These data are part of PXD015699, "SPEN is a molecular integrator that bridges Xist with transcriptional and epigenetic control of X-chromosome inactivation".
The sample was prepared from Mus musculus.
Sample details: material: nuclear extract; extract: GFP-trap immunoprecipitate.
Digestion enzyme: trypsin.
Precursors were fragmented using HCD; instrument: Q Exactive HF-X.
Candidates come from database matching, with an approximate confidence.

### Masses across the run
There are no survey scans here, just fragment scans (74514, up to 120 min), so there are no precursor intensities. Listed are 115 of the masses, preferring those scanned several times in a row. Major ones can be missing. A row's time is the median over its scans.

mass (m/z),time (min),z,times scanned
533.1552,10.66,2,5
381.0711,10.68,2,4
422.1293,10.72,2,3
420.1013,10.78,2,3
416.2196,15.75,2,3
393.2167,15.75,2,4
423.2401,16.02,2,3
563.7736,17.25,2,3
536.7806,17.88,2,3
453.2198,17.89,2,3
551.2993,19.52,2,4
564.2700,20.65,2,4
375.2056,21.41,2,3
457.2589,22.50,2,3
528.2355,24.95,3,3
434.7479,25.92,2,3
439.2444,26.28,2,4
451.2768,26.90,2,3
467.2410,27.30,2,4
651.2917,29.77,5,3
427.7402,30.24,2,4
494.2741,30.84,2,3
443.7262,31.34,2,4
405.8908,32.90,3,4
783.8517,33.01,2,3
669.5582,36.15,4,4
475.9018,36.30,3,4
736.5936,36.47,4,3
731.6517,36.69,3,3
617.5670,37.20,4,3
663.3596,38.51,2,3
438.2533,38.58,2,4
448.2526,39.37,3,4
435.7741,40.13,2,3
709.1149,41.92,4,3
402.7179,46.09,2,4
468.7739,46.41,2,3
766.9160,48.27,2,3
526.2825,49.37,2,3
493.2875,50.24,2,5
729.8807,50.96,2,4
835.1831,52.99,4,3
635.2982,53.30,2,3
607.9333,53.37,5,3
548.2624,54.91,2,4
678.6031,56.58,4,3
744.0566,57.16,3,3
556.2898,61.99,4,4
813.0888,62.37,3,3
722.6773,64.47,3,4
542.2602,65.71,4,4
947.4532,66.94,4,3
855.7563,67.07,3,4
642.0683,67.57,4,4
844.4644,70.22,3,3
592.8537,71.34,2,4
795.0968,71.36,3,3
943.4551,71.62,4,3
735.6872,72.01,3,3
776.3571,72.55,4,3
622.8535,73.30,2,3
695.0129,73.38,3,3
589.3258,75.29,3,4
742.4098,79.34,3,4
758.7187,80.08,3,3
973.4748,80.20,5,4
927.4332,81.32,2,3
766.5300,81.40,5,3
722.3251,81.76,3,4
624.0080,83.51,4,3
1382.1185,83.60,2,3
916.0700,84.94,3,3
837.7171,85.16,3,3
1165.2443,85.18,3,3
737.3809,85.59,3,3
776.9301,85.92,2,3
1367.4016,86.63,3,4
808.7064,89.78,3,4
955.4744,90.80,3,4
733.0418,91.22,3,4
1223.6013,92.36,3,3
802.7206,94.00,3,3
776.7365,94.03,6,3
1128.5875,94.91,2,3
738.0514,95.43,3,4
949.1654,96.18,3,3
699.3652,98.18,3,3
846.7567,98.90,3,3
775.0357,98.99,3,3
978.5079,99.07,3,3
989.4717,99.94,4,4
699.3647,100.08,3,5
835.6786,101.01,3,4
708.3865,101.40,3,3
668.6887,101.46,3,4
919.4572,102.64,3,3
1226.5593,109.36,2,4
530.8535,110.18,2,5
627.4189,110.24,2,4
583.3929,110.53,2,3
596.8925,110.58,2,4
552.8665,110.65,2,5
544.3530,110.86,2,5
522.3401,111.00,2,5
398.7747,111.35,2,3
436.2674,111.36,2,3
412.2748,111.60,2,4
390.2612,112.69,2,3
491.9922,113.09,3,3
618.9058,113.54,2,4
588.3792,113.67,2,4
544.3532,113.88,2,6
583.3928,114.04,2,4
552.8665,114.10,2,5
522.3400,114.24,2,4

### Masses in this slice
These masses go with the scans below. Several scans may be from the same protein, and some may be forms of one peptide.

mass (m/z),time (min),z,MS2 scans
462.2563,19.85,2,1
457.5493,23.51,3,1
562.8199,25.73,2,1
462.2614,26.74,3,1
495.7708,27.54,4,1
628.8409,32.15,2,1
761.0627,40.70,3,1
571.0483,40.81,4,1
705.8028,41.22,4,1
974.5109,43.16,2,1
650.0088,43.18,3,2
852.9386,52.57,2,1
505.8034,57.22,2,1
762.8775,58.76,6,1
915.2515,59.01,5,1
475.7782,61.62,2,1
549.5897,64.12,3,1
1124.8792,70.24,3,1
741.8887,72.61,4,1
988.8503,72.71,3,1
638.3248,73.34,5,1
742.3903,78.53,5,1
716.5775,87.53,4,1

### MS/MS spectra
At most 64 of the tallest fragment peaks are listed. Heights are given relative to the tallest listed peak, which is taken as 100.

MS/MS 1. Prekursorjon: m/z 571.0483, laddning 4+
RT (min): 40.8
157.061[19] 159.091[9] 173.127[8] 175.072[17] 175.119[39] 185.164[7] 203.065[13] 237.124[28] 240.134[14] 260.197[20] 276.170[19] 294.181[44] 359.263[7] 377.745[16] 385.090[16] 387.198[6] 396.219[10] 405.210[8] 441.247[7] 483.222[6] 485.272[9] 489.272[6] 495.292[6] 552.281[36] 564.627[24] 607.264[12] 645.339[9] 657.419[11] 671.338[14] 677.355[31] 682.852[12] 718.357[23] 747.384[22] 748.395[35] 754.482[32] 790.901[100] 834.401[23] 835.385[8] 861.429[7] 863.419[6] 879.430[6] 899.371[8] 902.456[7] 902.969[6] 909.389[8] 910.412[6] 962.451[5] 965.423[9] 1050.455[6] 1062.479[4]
Ion assignments: 260.197 = y2, 359.263 = y3, 657.419 = y6, 754.482 = y7, 377.745 = y7²⁺, 902.456 = y15²⁺, 203.065 = b2, 607.264 = b5, 899.371 = b7, 175.072 = a2
Plausible peptides: {"SDFKEYEKEQDKPANLVLK": "90%"}

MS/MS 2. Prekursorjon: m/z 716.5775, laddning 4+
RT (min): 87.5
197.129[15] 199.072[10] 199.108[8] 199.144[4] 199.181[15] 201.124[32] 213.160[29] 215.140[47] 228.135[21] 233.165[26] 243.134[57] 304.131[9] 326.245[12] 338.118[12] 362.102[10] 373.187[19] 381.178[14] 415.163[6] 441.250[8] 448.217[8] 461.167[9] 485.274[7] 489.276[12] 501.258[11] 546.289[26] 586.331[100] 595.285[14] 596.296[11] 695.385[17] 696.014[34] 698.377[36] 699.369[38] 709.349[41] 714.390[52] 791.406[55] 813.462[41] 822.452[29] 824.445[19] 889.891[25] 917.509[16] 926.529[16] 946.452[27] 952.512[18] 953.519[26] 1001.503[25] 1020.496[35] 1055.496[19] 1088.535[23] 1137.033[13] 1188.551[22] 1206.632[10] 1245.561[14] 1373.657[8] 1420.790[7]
Ion assignments: 441.250 = y3, 1245.561 = y10, 1373.657 = y11, 889.891 = y14²⁺, 946.452 = y15²⁺, 1055.496 = y17²⁺, 1137.033 = y18²⁺, 1188.551 = y19²⁺
Plausible peptides: {"TGESLCYAFIEFEKEEDCEKAFFK": "90%"}

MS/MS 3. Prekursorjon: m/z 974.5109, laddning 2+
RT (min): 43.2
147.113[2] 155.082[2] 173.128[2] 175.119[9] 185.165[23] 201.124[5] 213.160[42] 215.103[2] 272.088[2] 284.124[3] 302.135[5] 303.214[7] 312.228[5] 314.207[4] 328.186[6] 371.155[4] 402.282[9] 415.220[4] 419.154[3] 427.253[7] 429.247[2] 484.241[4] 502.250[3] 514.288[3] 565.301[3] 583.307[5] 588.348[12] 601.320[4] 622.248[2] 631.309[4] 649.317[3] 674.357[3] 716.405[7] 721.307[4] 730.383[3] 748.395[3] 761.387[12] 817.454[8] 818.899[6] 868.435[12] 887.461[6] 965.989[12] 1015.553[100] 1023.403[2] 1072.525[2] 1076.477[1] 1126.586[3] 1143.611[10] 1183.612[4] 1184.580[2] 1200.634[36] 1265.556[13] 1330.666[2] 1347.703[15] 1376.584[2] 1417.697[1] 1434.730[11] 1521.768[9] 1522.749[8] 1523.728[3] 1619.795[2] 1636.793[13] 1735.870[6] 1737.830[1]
Ion assignments: 147.113 = y1, 303.214 = y2, 402.282 = y3, 588.348 = y5, 716.405 = y6, 817.454 = y7, 1015.553 = y9, 1143.611 = y10, 1200.634 = y11, 1347.703 = y12, 674.357 = y12²⁺, 1434.730 = y13, 1521.768 = y14, 761.387 = y14²⁺, 1636.793 = y15, 818.899 = y15²⁺, 1735.870 = y16, 868.435 = y16²⁺, 213.160 = b2, 312.228 = b3, 427.253 = b4, 514.288 = b5, 601.320 = b6, 748.395 = b7, 1417.697 = b14, 1126.586 = y10-NH3, 1183.612 = y11-NH3, 1330.666 = y12-NH3, 583.307 = b6-H2O, 730.383 = b7-H2O, 185.165 = a2, 965.989 = precursor-NH3²⁺, 215.103 = int VD, 284.124 = int VDS-H2O, 302.135 = int VDS, 328.186 = int LVD, 415.220 = int LVDS
Plausible peptides: {"VLVDSSFGQPTTQGEVRK": "99%"}

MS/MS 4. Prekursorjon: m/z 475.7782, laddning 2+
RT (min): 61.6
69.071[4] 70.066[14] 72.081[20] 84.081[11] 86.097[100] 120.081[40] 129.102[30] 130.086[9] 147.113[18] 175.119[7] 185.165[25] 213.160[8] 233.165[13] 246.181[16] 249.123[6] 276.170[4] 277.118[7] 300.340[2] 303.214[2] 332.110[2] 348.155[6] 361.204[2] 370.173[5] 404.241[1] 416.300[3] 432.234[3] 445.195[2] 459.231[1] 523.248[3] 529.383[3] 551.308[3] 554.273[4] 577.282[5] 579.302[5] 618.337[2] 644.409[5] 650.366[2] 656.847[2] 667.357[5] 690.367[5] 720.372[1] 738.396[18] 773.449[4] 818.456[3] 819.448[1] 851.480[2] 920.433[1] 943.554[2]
Ion assignments: 175.119 = y1, 554.273 = y4, 667.357 = y5, 738.396 = y6, 851.480 = y7, 213.160 = b2, 185.165 = a2, 72.081 = imm V, 86.097 = imm L/I
Plausible peptides: {"VIALCLYR": "99%"}

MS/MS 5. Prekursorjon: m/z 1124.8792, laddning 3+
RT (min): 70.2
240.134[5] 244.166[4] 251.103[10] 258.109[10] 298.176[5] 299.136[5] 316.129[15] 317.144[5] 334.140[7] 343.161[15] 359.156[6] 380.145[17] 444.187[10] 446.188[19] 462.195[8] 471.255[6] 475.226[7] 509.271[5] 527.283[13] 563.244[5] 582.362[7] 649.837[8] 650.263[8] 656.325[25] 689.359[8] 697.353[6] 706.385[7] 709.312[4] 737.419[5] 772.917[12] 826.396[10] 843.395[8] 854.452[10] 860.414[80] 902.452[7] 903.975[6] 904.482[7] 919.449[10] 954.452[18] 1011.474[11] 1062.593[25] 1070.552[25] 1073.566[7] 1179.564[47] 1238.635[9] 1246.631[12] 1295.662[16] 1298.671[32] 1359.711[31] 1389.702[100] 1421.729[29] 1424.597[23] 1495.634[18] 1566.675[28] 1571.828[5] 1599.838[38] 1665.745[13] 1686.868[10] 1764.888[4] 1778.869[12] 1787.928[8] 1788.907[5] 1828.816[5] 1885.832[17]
Ion assignments: 1424.597 = y13, 1495.634 = y14, 1566.675 = y15, 1665.745 = y16, 1828.816 = y17, 1885.832 = y18, 902.452 = b8, 1246.631 = b12, 1359.711 = b13, 772.917 = b15²⁺, 854.452 = b16²⁺, 903.975 = b17²⁺, 904.482 = b17²⁺ M+1
Plausible peptides: {"TVSLRSEETVSGLKGYVAAGTCLM(ox)QGE(-h2o)EVTCR": "10%", "TVSLRSEETVSGLKGYVAAGTCLM(ox)QGEE(-h2o)VTCR": "10%", "TVSLRSEETVSGLKGYVAAGTCLM(ox)QGEEVT(-h2o)CR": "10%", "TVSLRSEETVSGLKGYVAAGT(-h2o)CLM(ox)QGEEVTCR": "5%"}
Positional isomers that this scan does not fully resolve.

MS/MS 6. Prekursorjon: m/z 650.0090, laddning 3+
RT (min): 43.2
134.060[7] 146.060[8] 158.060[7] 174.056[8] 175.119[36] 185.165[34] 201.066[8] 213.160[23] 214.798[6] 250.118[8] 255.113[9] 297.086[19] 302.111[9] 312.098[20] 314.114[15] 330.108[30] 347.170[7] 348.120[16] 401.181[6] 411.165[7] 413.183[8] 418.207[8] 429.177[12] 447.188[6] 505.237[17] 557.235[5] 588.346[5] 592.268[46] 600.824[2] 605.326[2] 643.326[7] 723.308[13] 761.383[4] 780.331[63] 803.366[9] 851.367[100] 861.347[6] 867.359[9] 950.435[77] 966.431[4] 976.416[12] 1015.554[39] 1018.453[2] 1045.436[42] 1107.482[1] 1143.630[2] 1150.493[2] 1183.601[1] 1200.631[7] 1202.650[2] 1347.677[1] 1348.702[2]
Same neutral mass as scan 3, at another charge and at about the same time. The peaks in common include scan 3's b2, y5, y9, y10, y11 and y14²⁺.
Ion assignments: 588.346 = y5, 1015.554 = y9, 1143.630 = y10, 1200.631 = y11, 600.824 = y11²⁺, 761.383 = y14²⁺, 213.160 = b2, 1183.601 = y11-NH3, 185.165 = a2
Plausible peptides: {"VLVDSSFGQPTTQGEVRK": "90%"}

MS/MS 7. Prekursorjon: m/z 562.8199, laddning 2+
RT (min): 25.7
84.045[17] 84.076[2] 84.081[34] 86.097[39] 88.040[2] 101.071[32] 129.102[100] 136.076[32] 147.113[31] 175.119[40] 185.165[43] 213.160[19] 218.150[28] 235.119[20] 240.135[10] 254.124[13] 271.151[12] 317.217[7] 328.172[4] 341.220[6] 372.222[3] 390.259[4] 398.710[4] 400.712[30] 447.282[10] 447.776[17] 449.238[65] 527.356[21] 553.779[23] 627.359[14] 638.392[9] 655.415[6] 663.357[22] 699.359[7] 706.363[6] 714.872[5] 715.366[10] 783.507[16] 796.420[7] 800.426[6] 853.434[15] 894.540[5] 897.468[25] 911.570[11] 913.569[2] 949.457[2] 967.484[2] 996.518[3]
Ion assignments: 175.119 = y1, 663.357 = y5, 400.712 = y6²⁺, 897.468 = y7, 449.238 = y7²⁺, 84.081 = imm K-NH3, 86.097 = imm L/I
Plausible peptides: {"KVPHNINFR": "99%"}
Probably co-isolated: NRGPPPSWGR, 2+, precursor 562.29. Ions: 271.151 = b2, 328.172 = b3, 699.359 = y6, 706.363 = b7, 853.434 = y8

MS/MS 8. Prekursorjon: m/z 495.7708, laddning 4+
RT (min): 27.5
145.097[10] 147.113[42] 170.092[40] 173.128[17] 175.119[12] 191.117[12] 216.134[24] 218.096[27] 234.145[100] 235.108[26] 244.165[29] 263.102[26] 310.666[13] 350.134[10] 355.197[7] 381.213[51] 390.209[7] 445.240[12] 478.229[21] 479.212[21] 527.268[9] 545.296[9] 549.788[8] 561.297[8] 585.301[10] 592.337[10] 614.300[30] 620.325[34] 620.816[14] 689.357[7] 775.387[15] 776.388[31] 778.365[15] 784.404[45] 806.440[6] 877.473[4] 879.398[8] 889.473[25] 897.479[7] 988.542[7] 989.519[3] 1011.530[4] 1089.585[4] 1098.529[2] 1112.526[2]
Ion assignments: 175.119 = y1, 561.297 = y4, 689.357 = y5, 776.388 = y6, 889.473 = y7, 445.240 = y7²⁺, 988.542 = y8, 1089.585 = y9, 545.296 = y9²⁺, 620.325 = b6, 310.666 = b6²⁺
Plausible peptides: {"HRASPAVTATVLSQEKER": "90%"}

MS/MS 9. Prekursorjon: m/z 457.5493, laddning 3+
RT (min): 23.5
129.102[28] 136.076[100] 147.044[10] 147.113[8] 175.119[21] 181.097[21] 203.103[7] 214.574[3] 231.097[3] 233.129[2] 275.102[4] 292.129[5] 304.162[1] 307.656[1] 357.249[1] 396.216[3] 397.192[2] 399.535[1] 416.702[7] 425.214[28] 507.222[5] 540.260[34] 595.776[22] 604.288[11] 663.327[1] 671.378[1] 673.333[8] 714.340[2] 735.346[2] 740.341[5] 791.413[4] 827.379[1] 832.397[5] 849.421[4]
Ion assignments: 175.119 = y1, 304.162 = y2, 849.421 = y6, 425.214 = y6²⁺, 540.260 = y8²⁺, 604.288 = y9²⁺, 292.129 = b2, 735.346 = y5-NH3, 832.397 = y6-NH3, 416.702 = y6-NH3²⁺, 595.776 = y9-NH3²⁺, 275.102 = b2-NH3, 203.103 = int TE-CO, 231.097 = int TE, 136.076 = imm Y
Plausible peptides: {"YQTEPYERER": "99%"}

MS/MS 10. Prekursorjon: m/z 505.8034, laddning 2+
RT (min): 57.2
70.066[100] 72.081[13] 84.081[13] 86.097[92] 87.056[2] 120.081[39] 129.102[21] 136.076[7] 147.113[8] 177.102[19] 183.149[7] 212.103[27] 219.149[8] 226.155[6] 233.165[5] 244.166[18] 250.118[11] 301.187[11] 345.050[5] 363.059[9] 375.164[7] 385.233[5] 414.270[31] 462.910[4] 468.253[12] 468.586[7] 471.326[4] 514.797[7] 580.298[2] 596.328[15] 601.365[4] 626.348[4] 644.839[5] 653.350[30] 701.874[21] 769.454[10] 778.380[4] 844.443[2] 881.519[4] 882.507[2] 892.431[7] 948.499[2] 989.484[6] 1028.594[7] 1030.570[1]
Ion assignments: 147.113 = y1, 301.187 = y3, 882.507 = y8, 226.155 = b2, 129.102 = y1-H2O, 70.066 = imm P, 84.081 = imm K-NH3, 86.097 = imm L/I, 87.056 = imm N
Plausible peptides: {"KPLENKPGK": "55%"}
Probably co-isolated: LPNYFVRPDLGPK, 3+, precursor 505.95. Ions: 244.166 = y2, 414.270 = y4, 626.348 = y6, 881.519 = y8, 1028.594 = y9

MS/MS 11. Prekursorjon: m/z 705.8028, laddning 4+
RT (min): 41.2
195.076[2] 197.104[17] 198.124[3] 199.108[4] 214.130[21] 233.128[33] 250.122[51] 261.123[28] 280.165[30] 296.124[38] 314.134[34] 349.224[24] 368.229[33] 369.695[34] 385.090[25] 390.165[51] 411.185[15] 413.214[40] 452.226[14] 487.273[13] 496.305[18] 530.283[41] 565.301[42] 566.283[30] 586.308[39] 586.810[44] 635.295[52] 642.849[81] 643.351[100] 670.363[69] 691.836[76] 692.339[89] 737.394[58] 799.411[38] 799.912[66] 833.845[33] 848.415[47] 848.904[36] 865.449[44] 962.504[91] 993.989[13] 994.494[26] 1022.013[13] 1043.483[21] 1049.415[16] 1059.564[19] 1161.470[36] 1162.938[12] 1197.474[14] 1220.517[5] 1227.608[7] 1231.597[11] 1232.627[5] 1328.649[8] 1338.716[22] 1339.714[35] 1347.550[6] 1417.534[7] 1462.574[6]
Ion assignments: 250.122 = y2, 1347.550 = y10, 1462.574 = y11, 833.845 = y13²⁺, 1161.470 = y19²⁺
Plausible peptides: {"MPAKAPQGDEEGFDYNEEQRYDCK": "60%"}

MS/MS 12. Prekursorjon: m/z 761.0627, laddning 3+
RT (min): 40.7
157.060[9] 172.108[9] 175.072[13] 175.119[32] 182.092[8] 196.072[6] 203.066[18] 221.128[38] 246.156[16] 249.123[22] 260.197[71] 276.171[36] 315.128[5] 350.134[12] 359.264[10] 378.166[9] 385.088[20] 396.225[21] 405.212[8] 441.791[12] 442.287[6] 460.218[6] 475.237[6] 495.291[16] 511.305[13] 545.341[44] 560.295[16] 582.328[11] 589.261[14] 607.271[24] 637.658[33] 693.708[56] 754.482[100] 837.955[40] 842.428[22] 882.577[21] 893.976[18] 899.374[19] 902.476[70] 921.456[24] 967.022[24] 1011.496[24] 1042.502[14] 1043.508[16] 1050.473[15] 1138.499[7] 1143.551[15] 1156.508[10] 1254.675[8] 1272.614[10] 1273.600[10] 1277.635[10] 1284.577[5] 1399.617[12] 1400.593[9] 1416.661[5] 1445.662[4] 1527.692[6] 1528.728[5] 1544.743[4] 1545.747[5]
The same neutral mass as scan 1, in a different charge state and at about the same time. Recurring here: that scan's b2, b5, b7, y2, y3, y7 and y15²⁺.
Ion assignments: 260.197 = y2, 359.264 = y3, 754.482 = y7, 882.577 = y8, 441.791 = y8²⁺, 837.955 = y14²⁺, 902.476 = y15²⁺, 693.708 = y17³⁺, 203.066 = b2, 350.134 = b3, 607.271 = b5, 899.374 = b7, 1156.508 = b9, 1284.577 = b10, 1527.692 = b12, 1011.496 = b17²⁺, 460.218 = b4-H2O, 589.261 = b5-H2O, 1138.499 = b9-H2O, 175.072 = a2, 276.171 = int FK, 396.225 = int PANL, 405.212 = int FKE, 495.291 = int PANLV
Plausible peptides: {"SDFKEYEKEQDKPANLVLK": "99%"}

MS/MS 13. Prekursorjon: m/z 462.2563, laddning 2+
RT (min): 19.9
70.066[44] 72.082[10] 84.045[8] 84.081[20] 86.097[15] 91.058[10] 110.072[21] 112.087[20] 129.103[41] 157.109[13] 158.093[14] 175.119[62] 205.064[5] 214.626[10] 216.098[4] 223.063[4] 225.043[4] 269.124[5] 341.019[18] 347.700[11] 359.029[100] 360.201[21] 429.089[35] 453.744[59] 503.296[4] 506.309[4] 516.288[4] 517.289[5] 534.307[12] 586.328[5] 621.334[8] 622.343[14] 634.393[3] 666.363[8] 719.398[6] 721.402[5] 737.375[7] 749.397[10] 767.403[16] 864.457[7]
Ion assignments: 175.119 = y1, 503.296 = y4, 666.363 = y5, 767.403 = y6, 534.307 = b4, 621.334 = b5, 749.397 = b6, 157.109 = y1-H2O, 158.093 = y1-NH3, 516.288 = b4-H2O, 506.309 = a4, 721.402 = a6, 453.744 = precursor-NH3²⁺, 84.045 = imm Q-NH3, 86.097 = imm L/I, 112.087 = imm R-NH3
Plausible peptides: {"RTYLSQR": "99%"}

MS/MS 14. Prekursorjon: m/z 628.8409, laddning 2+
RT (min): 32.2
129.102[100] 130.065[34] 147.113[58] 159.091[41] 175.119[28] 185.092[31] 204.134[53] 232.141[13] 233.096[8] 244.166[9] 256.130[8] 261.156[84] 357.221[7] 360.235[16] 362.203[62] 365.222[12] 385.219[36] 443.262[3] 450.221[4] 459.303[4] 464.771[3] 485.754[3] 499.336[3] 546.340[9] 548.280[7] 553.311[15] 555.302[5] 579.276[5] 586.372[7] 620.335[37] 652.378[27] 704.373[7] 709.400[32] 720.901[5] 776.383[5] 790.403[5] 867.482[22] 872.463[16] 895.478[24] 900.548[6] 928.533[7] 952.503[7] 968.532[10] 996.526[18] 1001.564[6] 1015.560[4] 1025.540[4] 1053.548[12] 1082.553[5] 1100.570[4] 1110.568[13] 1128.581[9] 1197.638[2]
Ion assignments: 147.113 = y1, 204.134 = y2, 261.156 = y3, 362.203 = y4, 548.280 = y5, 704.373 = y7, 872.463 = y9, 1100.570 = y11, 385.219 = b3, 553.311 = b5, 652.378 = b6, 709.400 = b7, 895.478 = b8, 996.526 = b9, 1053.548 = b10, 1110.568 = b11, 129.102 = y1-H2O, 1082.553 = y11-H2O, 357.221 = a3, 867.482 = a8, 968.532 = a9, 159.091 = imm W
Plausible peptides: {"RVEPAVGWTGGK": "99%"}

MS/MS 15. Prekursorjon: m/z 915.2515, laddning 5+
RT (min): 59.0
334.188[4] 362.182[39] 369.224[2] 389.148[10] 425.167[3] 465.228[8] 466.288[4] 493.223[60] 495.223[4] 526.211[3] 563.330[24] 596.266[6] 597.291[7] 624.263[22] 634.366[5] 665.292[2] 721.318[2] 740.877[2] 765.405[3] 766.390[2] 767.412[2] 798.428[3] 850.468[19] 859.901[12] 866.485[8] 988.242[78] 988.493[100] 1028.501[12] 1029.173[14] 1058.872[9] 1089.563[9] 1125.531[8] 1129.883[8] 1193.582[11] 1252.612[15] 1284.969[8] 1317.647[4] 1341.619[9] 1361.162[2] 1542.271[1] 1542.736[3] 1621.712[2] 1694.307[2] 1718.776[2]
Ion assignments: 369.224 = y3, 563.330 = y5, 634.366 = y6, 765.405 = y7, 850.468 = y16²⁺, 1089.563 = y20²⁺, 1028.501 = y27³⁺, 362.182 = b3, 493.223 = b4, 624.263 = b5, 721.318 = b6, 1125.531 = b19-NH3²⁺, 334.188 = a3, 465.228 = a4, 596.266 = a5, 495.223 = int HEDI
Plausible peptides: {"(pyro)-QHIMMPPPPLQHVPHEHYNQPHEDIRAPPAELSMAPPPPR": "90%"}

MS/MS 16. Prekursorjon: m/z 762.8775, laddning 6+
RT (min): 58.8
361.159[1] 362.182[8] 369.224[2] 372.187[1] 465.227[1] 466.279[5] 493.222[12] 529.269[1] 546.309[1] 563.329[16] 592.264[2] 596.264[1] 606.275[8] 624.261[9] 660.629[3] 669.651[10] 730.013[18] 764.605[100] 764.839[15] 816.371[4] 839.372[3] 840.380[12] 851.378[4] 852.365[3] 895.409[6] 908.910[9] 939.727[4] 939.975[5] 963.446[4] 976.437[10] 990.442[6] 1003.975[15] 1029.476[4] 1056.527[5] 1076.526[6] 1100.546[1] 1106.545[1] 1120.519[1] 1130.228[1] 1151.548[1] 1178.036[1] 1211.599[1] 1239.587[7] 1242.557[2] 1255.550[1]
The same neutral mass as scan 15, at another charge and at about the same time. Shared peaks include scan 15's b3, b4, b5, y3 and y5.
Ion assignments: 369.224 = y3, 466.279 = y4, 563.329 = y5, 362.182 = b3, 493.222 = b4, 624.261 = b5, 361.159 = b6²⁺, 465.227 = a4, 596.264 = a5
Plausible peptides: {"(pyro)-QHIMMPPPPLQHVPHEHYNQPHEDIRAPPAELSMAPPPPR": "60%"}

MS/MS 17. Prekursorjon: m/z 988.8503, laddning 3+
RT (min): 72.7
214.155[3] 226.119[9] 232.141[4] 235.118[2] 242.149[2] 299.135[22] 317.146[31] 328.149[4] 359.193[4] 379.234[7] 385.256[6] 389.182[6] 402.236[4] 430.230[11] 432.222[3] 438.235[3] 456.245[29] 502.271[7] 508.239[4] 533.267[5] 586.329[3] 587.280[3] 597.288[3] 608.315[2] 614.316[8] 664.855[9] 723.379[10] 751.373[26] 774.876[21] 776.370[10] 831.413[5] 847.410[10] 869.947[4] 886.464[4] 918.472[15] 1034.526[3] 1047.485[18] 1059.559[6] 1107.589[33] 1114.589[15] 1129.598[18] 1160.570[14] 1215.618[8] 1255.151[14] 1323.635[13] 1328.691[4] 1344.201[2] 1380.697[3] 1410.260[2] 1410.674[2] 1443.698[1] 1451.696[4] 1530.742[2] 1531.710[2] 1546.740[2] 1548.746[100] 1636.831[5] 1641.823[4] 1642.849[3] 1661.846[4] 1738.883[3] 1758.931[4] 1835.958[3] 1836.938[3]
Ion assignments: 359.193 = y3, 456.245 = y4, 587.280 = y5, 502.271 = y8²⁺, 1215.618 = y10, 608.315 = y10²⁺, 1328.691 = y11, 664.855 = y11²⁺, 1641.823 = y14, 1738.883 = y15, 869.947 = y15²⁺, 1835.958 = y16, 918.472 = y16²⁺, 1107.589 = y20²⁺, 614.316 = b6, 751.373 = b7, 1129.598 = b11, 1636.831 = b16, 1059.559 = b20²⁺, 1255.151 = b23²⁺, 438.235 = y4-H2O, 597.288 = b6-NH3, 723.379 = a7, 379.234 = int PPIA, 508.239 = int PPPTD
Plausible peptides: {"ASLENVHPPIAPPPTDIPDRFIMPPDK": "90%"}

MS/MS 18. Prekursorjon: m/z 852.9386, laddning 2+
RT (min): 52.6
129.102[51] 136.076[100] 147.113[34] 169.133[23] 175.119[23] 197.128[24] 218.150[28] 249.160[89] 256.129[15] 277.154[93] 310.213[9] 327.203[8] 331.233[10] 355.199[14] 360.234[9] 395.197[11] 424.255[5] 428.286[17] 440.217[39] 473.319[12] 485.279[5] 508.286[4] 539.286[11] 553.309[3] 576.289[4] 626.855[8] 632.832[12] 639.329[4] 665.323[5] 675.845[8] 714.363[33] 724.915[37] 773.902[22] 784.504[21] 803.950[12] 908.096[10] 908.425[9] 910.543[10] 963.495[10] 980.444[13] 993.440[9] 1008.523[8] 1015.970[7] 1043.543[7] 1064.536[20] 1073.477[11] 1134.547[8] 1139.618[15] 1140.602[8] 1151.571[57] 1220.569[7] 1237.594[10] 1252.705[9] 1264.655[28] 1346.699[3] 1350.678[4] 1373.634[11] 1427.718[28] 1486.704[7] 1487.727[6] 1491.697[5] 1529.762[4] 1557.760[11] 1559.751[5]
Ion assignments: 147.113 = y1, 218.150 = y2, 331.233 = y3, 963.495 = y8, 1064.536 = y9, 1151.571 = y10, 576.289 = y10²⁺, 1264.655 = y11, 632.832 = y11²⁺, 1427.718 = y12, 714.363 = y12²⁺, 277.154 = b2, 440.217 = b3, 1373.634 = b11, 1557.760 = b13, 129.102 = y1-H2O, 1134.547 = y10-NH3, 249.160 = a2, 1529.762 = a13, 136.076 = imm Y
Plausible peptides: {"YLYLSTMERSELAK isolated at M+1": "99%"}

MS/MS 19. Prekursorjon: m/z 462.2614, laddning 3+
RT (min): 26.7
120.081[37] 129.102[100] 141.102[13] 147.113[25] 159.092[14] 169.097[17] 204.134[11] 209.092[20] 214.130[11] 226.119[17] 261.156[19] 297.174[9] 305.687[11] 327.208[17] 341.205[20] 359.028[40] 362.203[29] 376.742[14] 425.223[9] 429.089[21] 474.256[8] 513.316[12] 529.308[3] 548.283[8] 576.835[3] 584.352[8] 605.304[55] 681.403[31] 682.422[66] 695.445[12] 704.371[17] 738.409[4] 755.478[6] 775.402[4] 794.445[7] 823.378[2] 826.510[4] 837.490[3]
Relative to scan 14, the neutral mass is about 128.10 Da heavier. The peaks in common include that scan's y1, y2, y3, y4, y5 and y7. Shifted by that mass: scan 14's b3 to 513.316 (b4 here), b5 to 681.403 (b6 here), b7 to 837.490 (b8 here).
Ion assignments: 147.113 = y1, 204.134 = y2, 261.156 = y3, 362.203 = y4, 548.283 = y5, 605.304 = y6, 704.371 = y7, 775.402 = y8, 513.316 = b4, 305.687 = b5²⁺, 681.403 = b6, 341.205 = b6²⁺, 837.490 = b8, 129.102 = y1-H2O, 297.174 = b5-NH3²⁺, 159.092 = imm W
Plausible peptides: {"KRVEPAVGWTGGK": "99%"}

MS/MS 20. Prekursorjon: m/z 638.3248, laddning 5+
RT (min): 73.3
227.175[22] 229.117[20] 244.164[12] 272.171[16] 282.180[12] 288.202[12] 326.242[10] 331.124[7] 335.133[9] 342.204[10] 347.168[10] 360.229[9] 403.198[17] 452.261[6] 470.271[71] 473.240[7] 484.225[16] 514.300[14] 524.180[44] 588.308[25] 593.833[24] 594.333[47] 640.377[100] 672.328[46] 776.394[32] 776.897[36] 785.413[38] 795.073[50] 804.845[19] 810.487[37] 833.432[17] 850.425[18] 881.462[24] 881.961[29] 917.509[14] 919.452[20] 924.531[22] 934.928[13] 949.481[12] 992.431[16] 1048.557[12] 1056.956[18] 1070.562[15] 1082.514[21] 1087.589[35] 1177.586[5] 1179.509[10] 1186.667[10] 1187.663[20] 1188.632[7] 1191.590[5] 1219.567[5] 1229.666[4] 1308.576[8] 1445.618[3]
Ion assignments: 288.202 = y2, 514.300 = y4, 919.452 = y7, 1082.514 = y8, 1219.567 = y9, 881.462 = y14²⁺, 282.180 = b3-H2O, 881.961 = y14²⁺ M+1
Plausible peptides: {"LSVVEYDPGTHDLKTLSLHYFEEPELR": "90%"}

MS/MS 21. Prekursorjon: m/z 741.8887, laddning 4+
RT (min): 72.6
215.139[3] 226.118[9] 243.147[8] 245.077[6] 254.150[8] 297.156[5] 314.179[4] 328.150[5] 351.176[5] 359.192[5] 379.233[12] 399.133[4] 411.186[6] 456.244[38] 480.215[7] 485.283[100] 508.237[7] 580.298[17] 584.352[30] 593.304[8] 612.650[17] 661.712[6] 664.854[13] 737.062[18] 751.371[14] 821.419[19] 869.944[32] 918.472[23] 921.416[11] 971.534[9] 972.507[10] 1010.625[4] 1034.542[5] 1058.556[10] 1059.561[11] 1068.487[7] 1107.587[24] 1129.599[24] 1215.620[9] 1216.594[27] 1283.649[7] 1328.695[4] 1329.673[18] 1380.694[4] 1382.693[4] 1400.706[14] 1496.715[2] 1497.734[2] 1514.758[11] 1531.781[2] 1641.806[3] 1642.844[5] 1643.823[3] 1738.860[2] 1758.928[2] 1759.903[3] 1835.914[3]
Same neutral mass as scan 17, in a different charge state and at about the same time. Shared peaks include scan 17's y10, y11, y11²⁺, y14, y15, y15²⁺, y16²⁺ and y20²⁺.
Ion assignments: 359.192 = y3, 456.244 = y4, 1215.620 = y10, 1328.695 = y11, 664.854 = y11²⁺, 1641.806 = y14, 821.419 = y14²⁺, 1738.860 = y15, 869.944 = y15²⁺, 580.298 = y15³⁺, 1835.914 = y16, 918.472 = y16²⁺, 612.650 = y16³⁺, 1107.587 = y20²⁺, 751.371 = b7, 1058.556 = b10, 1129.599 = b11, 1059.561 = b20²⁺, 254.150 = b3-H2O, 972.507 = b19-H2O²⁺, 1400.706 = b26-H2O²⁺, 351.176 = int NVH, 379.233 = int PPIA, 411.186 = int PPTD, 480.215 = int ENVH, 508.237 = int PPPTD
Plausible peptides: {"ASLENVHPPIAPPPTDIPDRFIMPPDK": "90%"}

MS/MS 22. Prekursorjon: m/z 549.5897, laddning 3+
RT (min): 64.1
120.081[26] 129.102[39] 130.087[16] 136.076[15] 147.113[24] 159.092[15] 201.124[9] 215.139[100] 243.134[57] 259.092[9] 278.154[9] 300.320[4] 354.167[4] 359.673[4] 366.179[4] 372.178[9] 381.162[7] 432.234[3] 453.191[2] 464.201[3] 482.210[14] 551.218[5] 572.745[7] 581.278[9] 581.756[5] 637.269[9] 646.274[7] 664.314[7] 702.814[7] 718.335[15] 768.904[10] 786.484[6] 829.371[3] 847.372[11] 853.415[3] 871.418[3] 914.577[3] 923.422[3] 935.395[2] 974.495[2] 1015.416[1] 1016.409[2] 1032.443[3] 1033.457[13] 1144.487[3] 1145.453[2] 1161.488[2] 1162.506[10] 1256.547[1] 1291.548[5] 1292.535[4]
Ion assignments: 147.113 = y1, 278.154 = y2, 381.162 = y3, 482.210 = y4, 581.278 = y5, 718.335 = y6, 359.673 = y6²⁺, 847.372 = y7, 1033.457 = y8, 1162.506 = y9, 581.756 = y9²⁺, 1291.548 = y10, 646.274 = y10²⁺, 702.814 = y11²⁺, 243.134 = b2, 129.102 = y1-H2O, 130.087 = y1-NH3, 464.201 = y4-H2O, 829.371 = y7-H2O, 1144.487 = y9-H2O, 572.745 = y9-H2O²⁺, 637.269 = y10-H2O²⁺, 215.139 = a2, 201.124 = int VT, 259.092 = int EE, 354.167 = int ELE-H2O, 366.179 = int EHV, 372.178 = int ELE, 453.191 = int WEH, 159.092 = imm W
Plausible peptides: {"IELEEWEHVTCMK": "99%"}

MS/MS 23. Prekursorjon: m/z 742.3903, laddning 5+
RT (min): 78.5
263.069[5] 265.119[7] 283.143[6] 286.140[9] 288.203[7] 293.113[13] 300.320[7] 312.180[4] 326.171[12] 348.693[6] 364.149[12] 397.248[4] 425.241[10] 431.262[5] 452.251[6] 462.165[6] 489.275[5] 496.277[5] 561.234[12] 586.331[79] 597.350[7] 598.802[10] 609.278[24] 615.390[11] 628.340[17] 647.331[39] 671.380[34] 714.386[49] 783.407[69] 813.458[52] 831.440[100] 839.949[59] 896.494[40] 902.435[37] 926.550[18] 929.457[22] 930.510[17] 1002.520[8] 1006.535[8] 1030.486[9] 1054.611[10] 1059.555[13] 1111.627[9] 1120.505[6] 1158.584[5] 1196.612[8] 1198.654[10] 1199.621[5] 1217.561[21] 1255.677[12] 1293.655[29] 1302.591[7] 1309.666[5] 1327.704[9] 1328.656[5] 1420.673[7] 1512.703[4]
Ion assignments: 431.262 = y4, 1059.555 = y10, 1196.612 = y11, 598.802 = y11²⁺, 1293.655 = y12, 647.331 = y12²⁺, 902.435 = y16²⁺, 597.350 = b10²⁺, 783.407 = b13²⁺, 839.949 = b14²⁺, 896.494 = b15²⁺, 831.440 = b14-NH3²⁺, 1199.621 = b20-NH3²⁺, 265.119 = int YE-CO, 293.113 = int YE, 364.149 = int YEA
Plausible peptides: {"QSRPYLLVHVDQELLIYEAFPHDSQLGQGNLK": "90%"}

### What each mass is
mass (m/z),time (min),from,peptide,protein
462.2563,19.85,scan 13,RTYLSQR,Cbll1
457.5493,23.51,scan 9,YQTEPYERER,Ppil4
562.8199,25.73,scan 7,KVPHNINFR,Cpsf1
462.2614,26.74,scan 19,KRVEPAVGWTGGK,Cpsf1
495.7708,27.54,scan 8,HRASPAVTATVLSQEKER,Ncor2
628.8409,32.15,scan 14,RVEPAVGWTGGK,Cpsf1
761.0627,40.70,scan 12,SDFKEYEKEQDKPANLVLK,Ppil4
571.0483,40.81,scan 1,SDFKEYEKEQDKPANLVLK,Ppil4
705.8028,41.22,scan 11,MPAKAPQGDEEGFDYNEEQRYDCK (uncertain),"Cbll1, if the peptide is right"
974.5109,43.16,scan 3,VLVDSSFGQPTTQGEVRK,Cpsf1
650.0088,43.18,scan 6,VLVDSSFGQPTTQGEVRK,Cpsf1
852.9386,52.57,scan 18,YLYLSTMERSELAK isolated at M+1,Cpsf1
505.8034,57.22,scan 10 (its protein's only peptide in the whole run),KPLENKPGK (uncertain),"Pde4dip, if the peptide is right (rests on one peptide)"
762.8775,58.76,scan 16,(pyro)-QHIMMPPPPLQHVPHEHYNQPHEDIRAPPAELSMAPPPPR (uncertain),"Cbll1, if the peptide is right"
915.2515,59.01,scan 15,(pyro)-QHIMMPPPPLQHVPHEHYNQPHEDIRAPPAELSMAPPPPR,Cbll1
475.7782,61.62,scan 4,VIALCLYR,Cpsf1
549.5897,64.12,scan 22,IELEEWEHVTCMK,Cpsf1
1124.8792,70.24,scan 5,TVSLRSEETVSGLKGYVAAGTCLM(ox)QGE(-h2o)EVTCR (only a guess),"Cpsf1, if the peptide is right"
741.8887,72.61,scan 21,ASLENVHPPIAPPPTDIPDRFIMPPDK,Cbll1
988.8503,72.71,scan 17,ASLENVHPPIAPPPTDIPDRFIMPPDK,Cbll1
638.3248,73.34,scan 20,LSVVEYDPGTHDLKTLSLHYFEEPELR,Cpsf1
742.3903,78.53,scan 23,QSRPYLLVHVDQELLIYEAFPHDSQLGQGNLK,Cpsf1
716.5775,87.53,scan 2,TGESLCYAFIEFEKEEDCEKAFFK,Ppil4

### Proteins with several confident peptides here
- Scans 1, 2, 9 and 12: 3 peptides of Peptidyl-prolyl cis-trans isomerase-like 4 (Ppil4, Q9CXG3). These scans cover residues 277-300, 334-352 and 461-470 of its 492 residues.
- Scans 3, 4, 6, 7, 14, 18, 19, 20, 22 and 23: 9 peptides of Cleavage and polyadenylation specificity factor subunit 1 (Cpsf1, Q9EPU4). These scans cover residues 103-129, 422-434, 693-700, 815-832, 856-887, 892-900, 1090-1102 and 1405-1418 of its 1441 residues. Scan 5 may belong here too.
- Scans 13, 15, 17 and 21: 3 peptides of E3 ubiquitin-protein ligase Hakai (Cbll1, Q9JIY2). These scans cover residues 174-180, 200-226 and 236-275 of its 491 residues. Scans 11 and 16 may belong here too.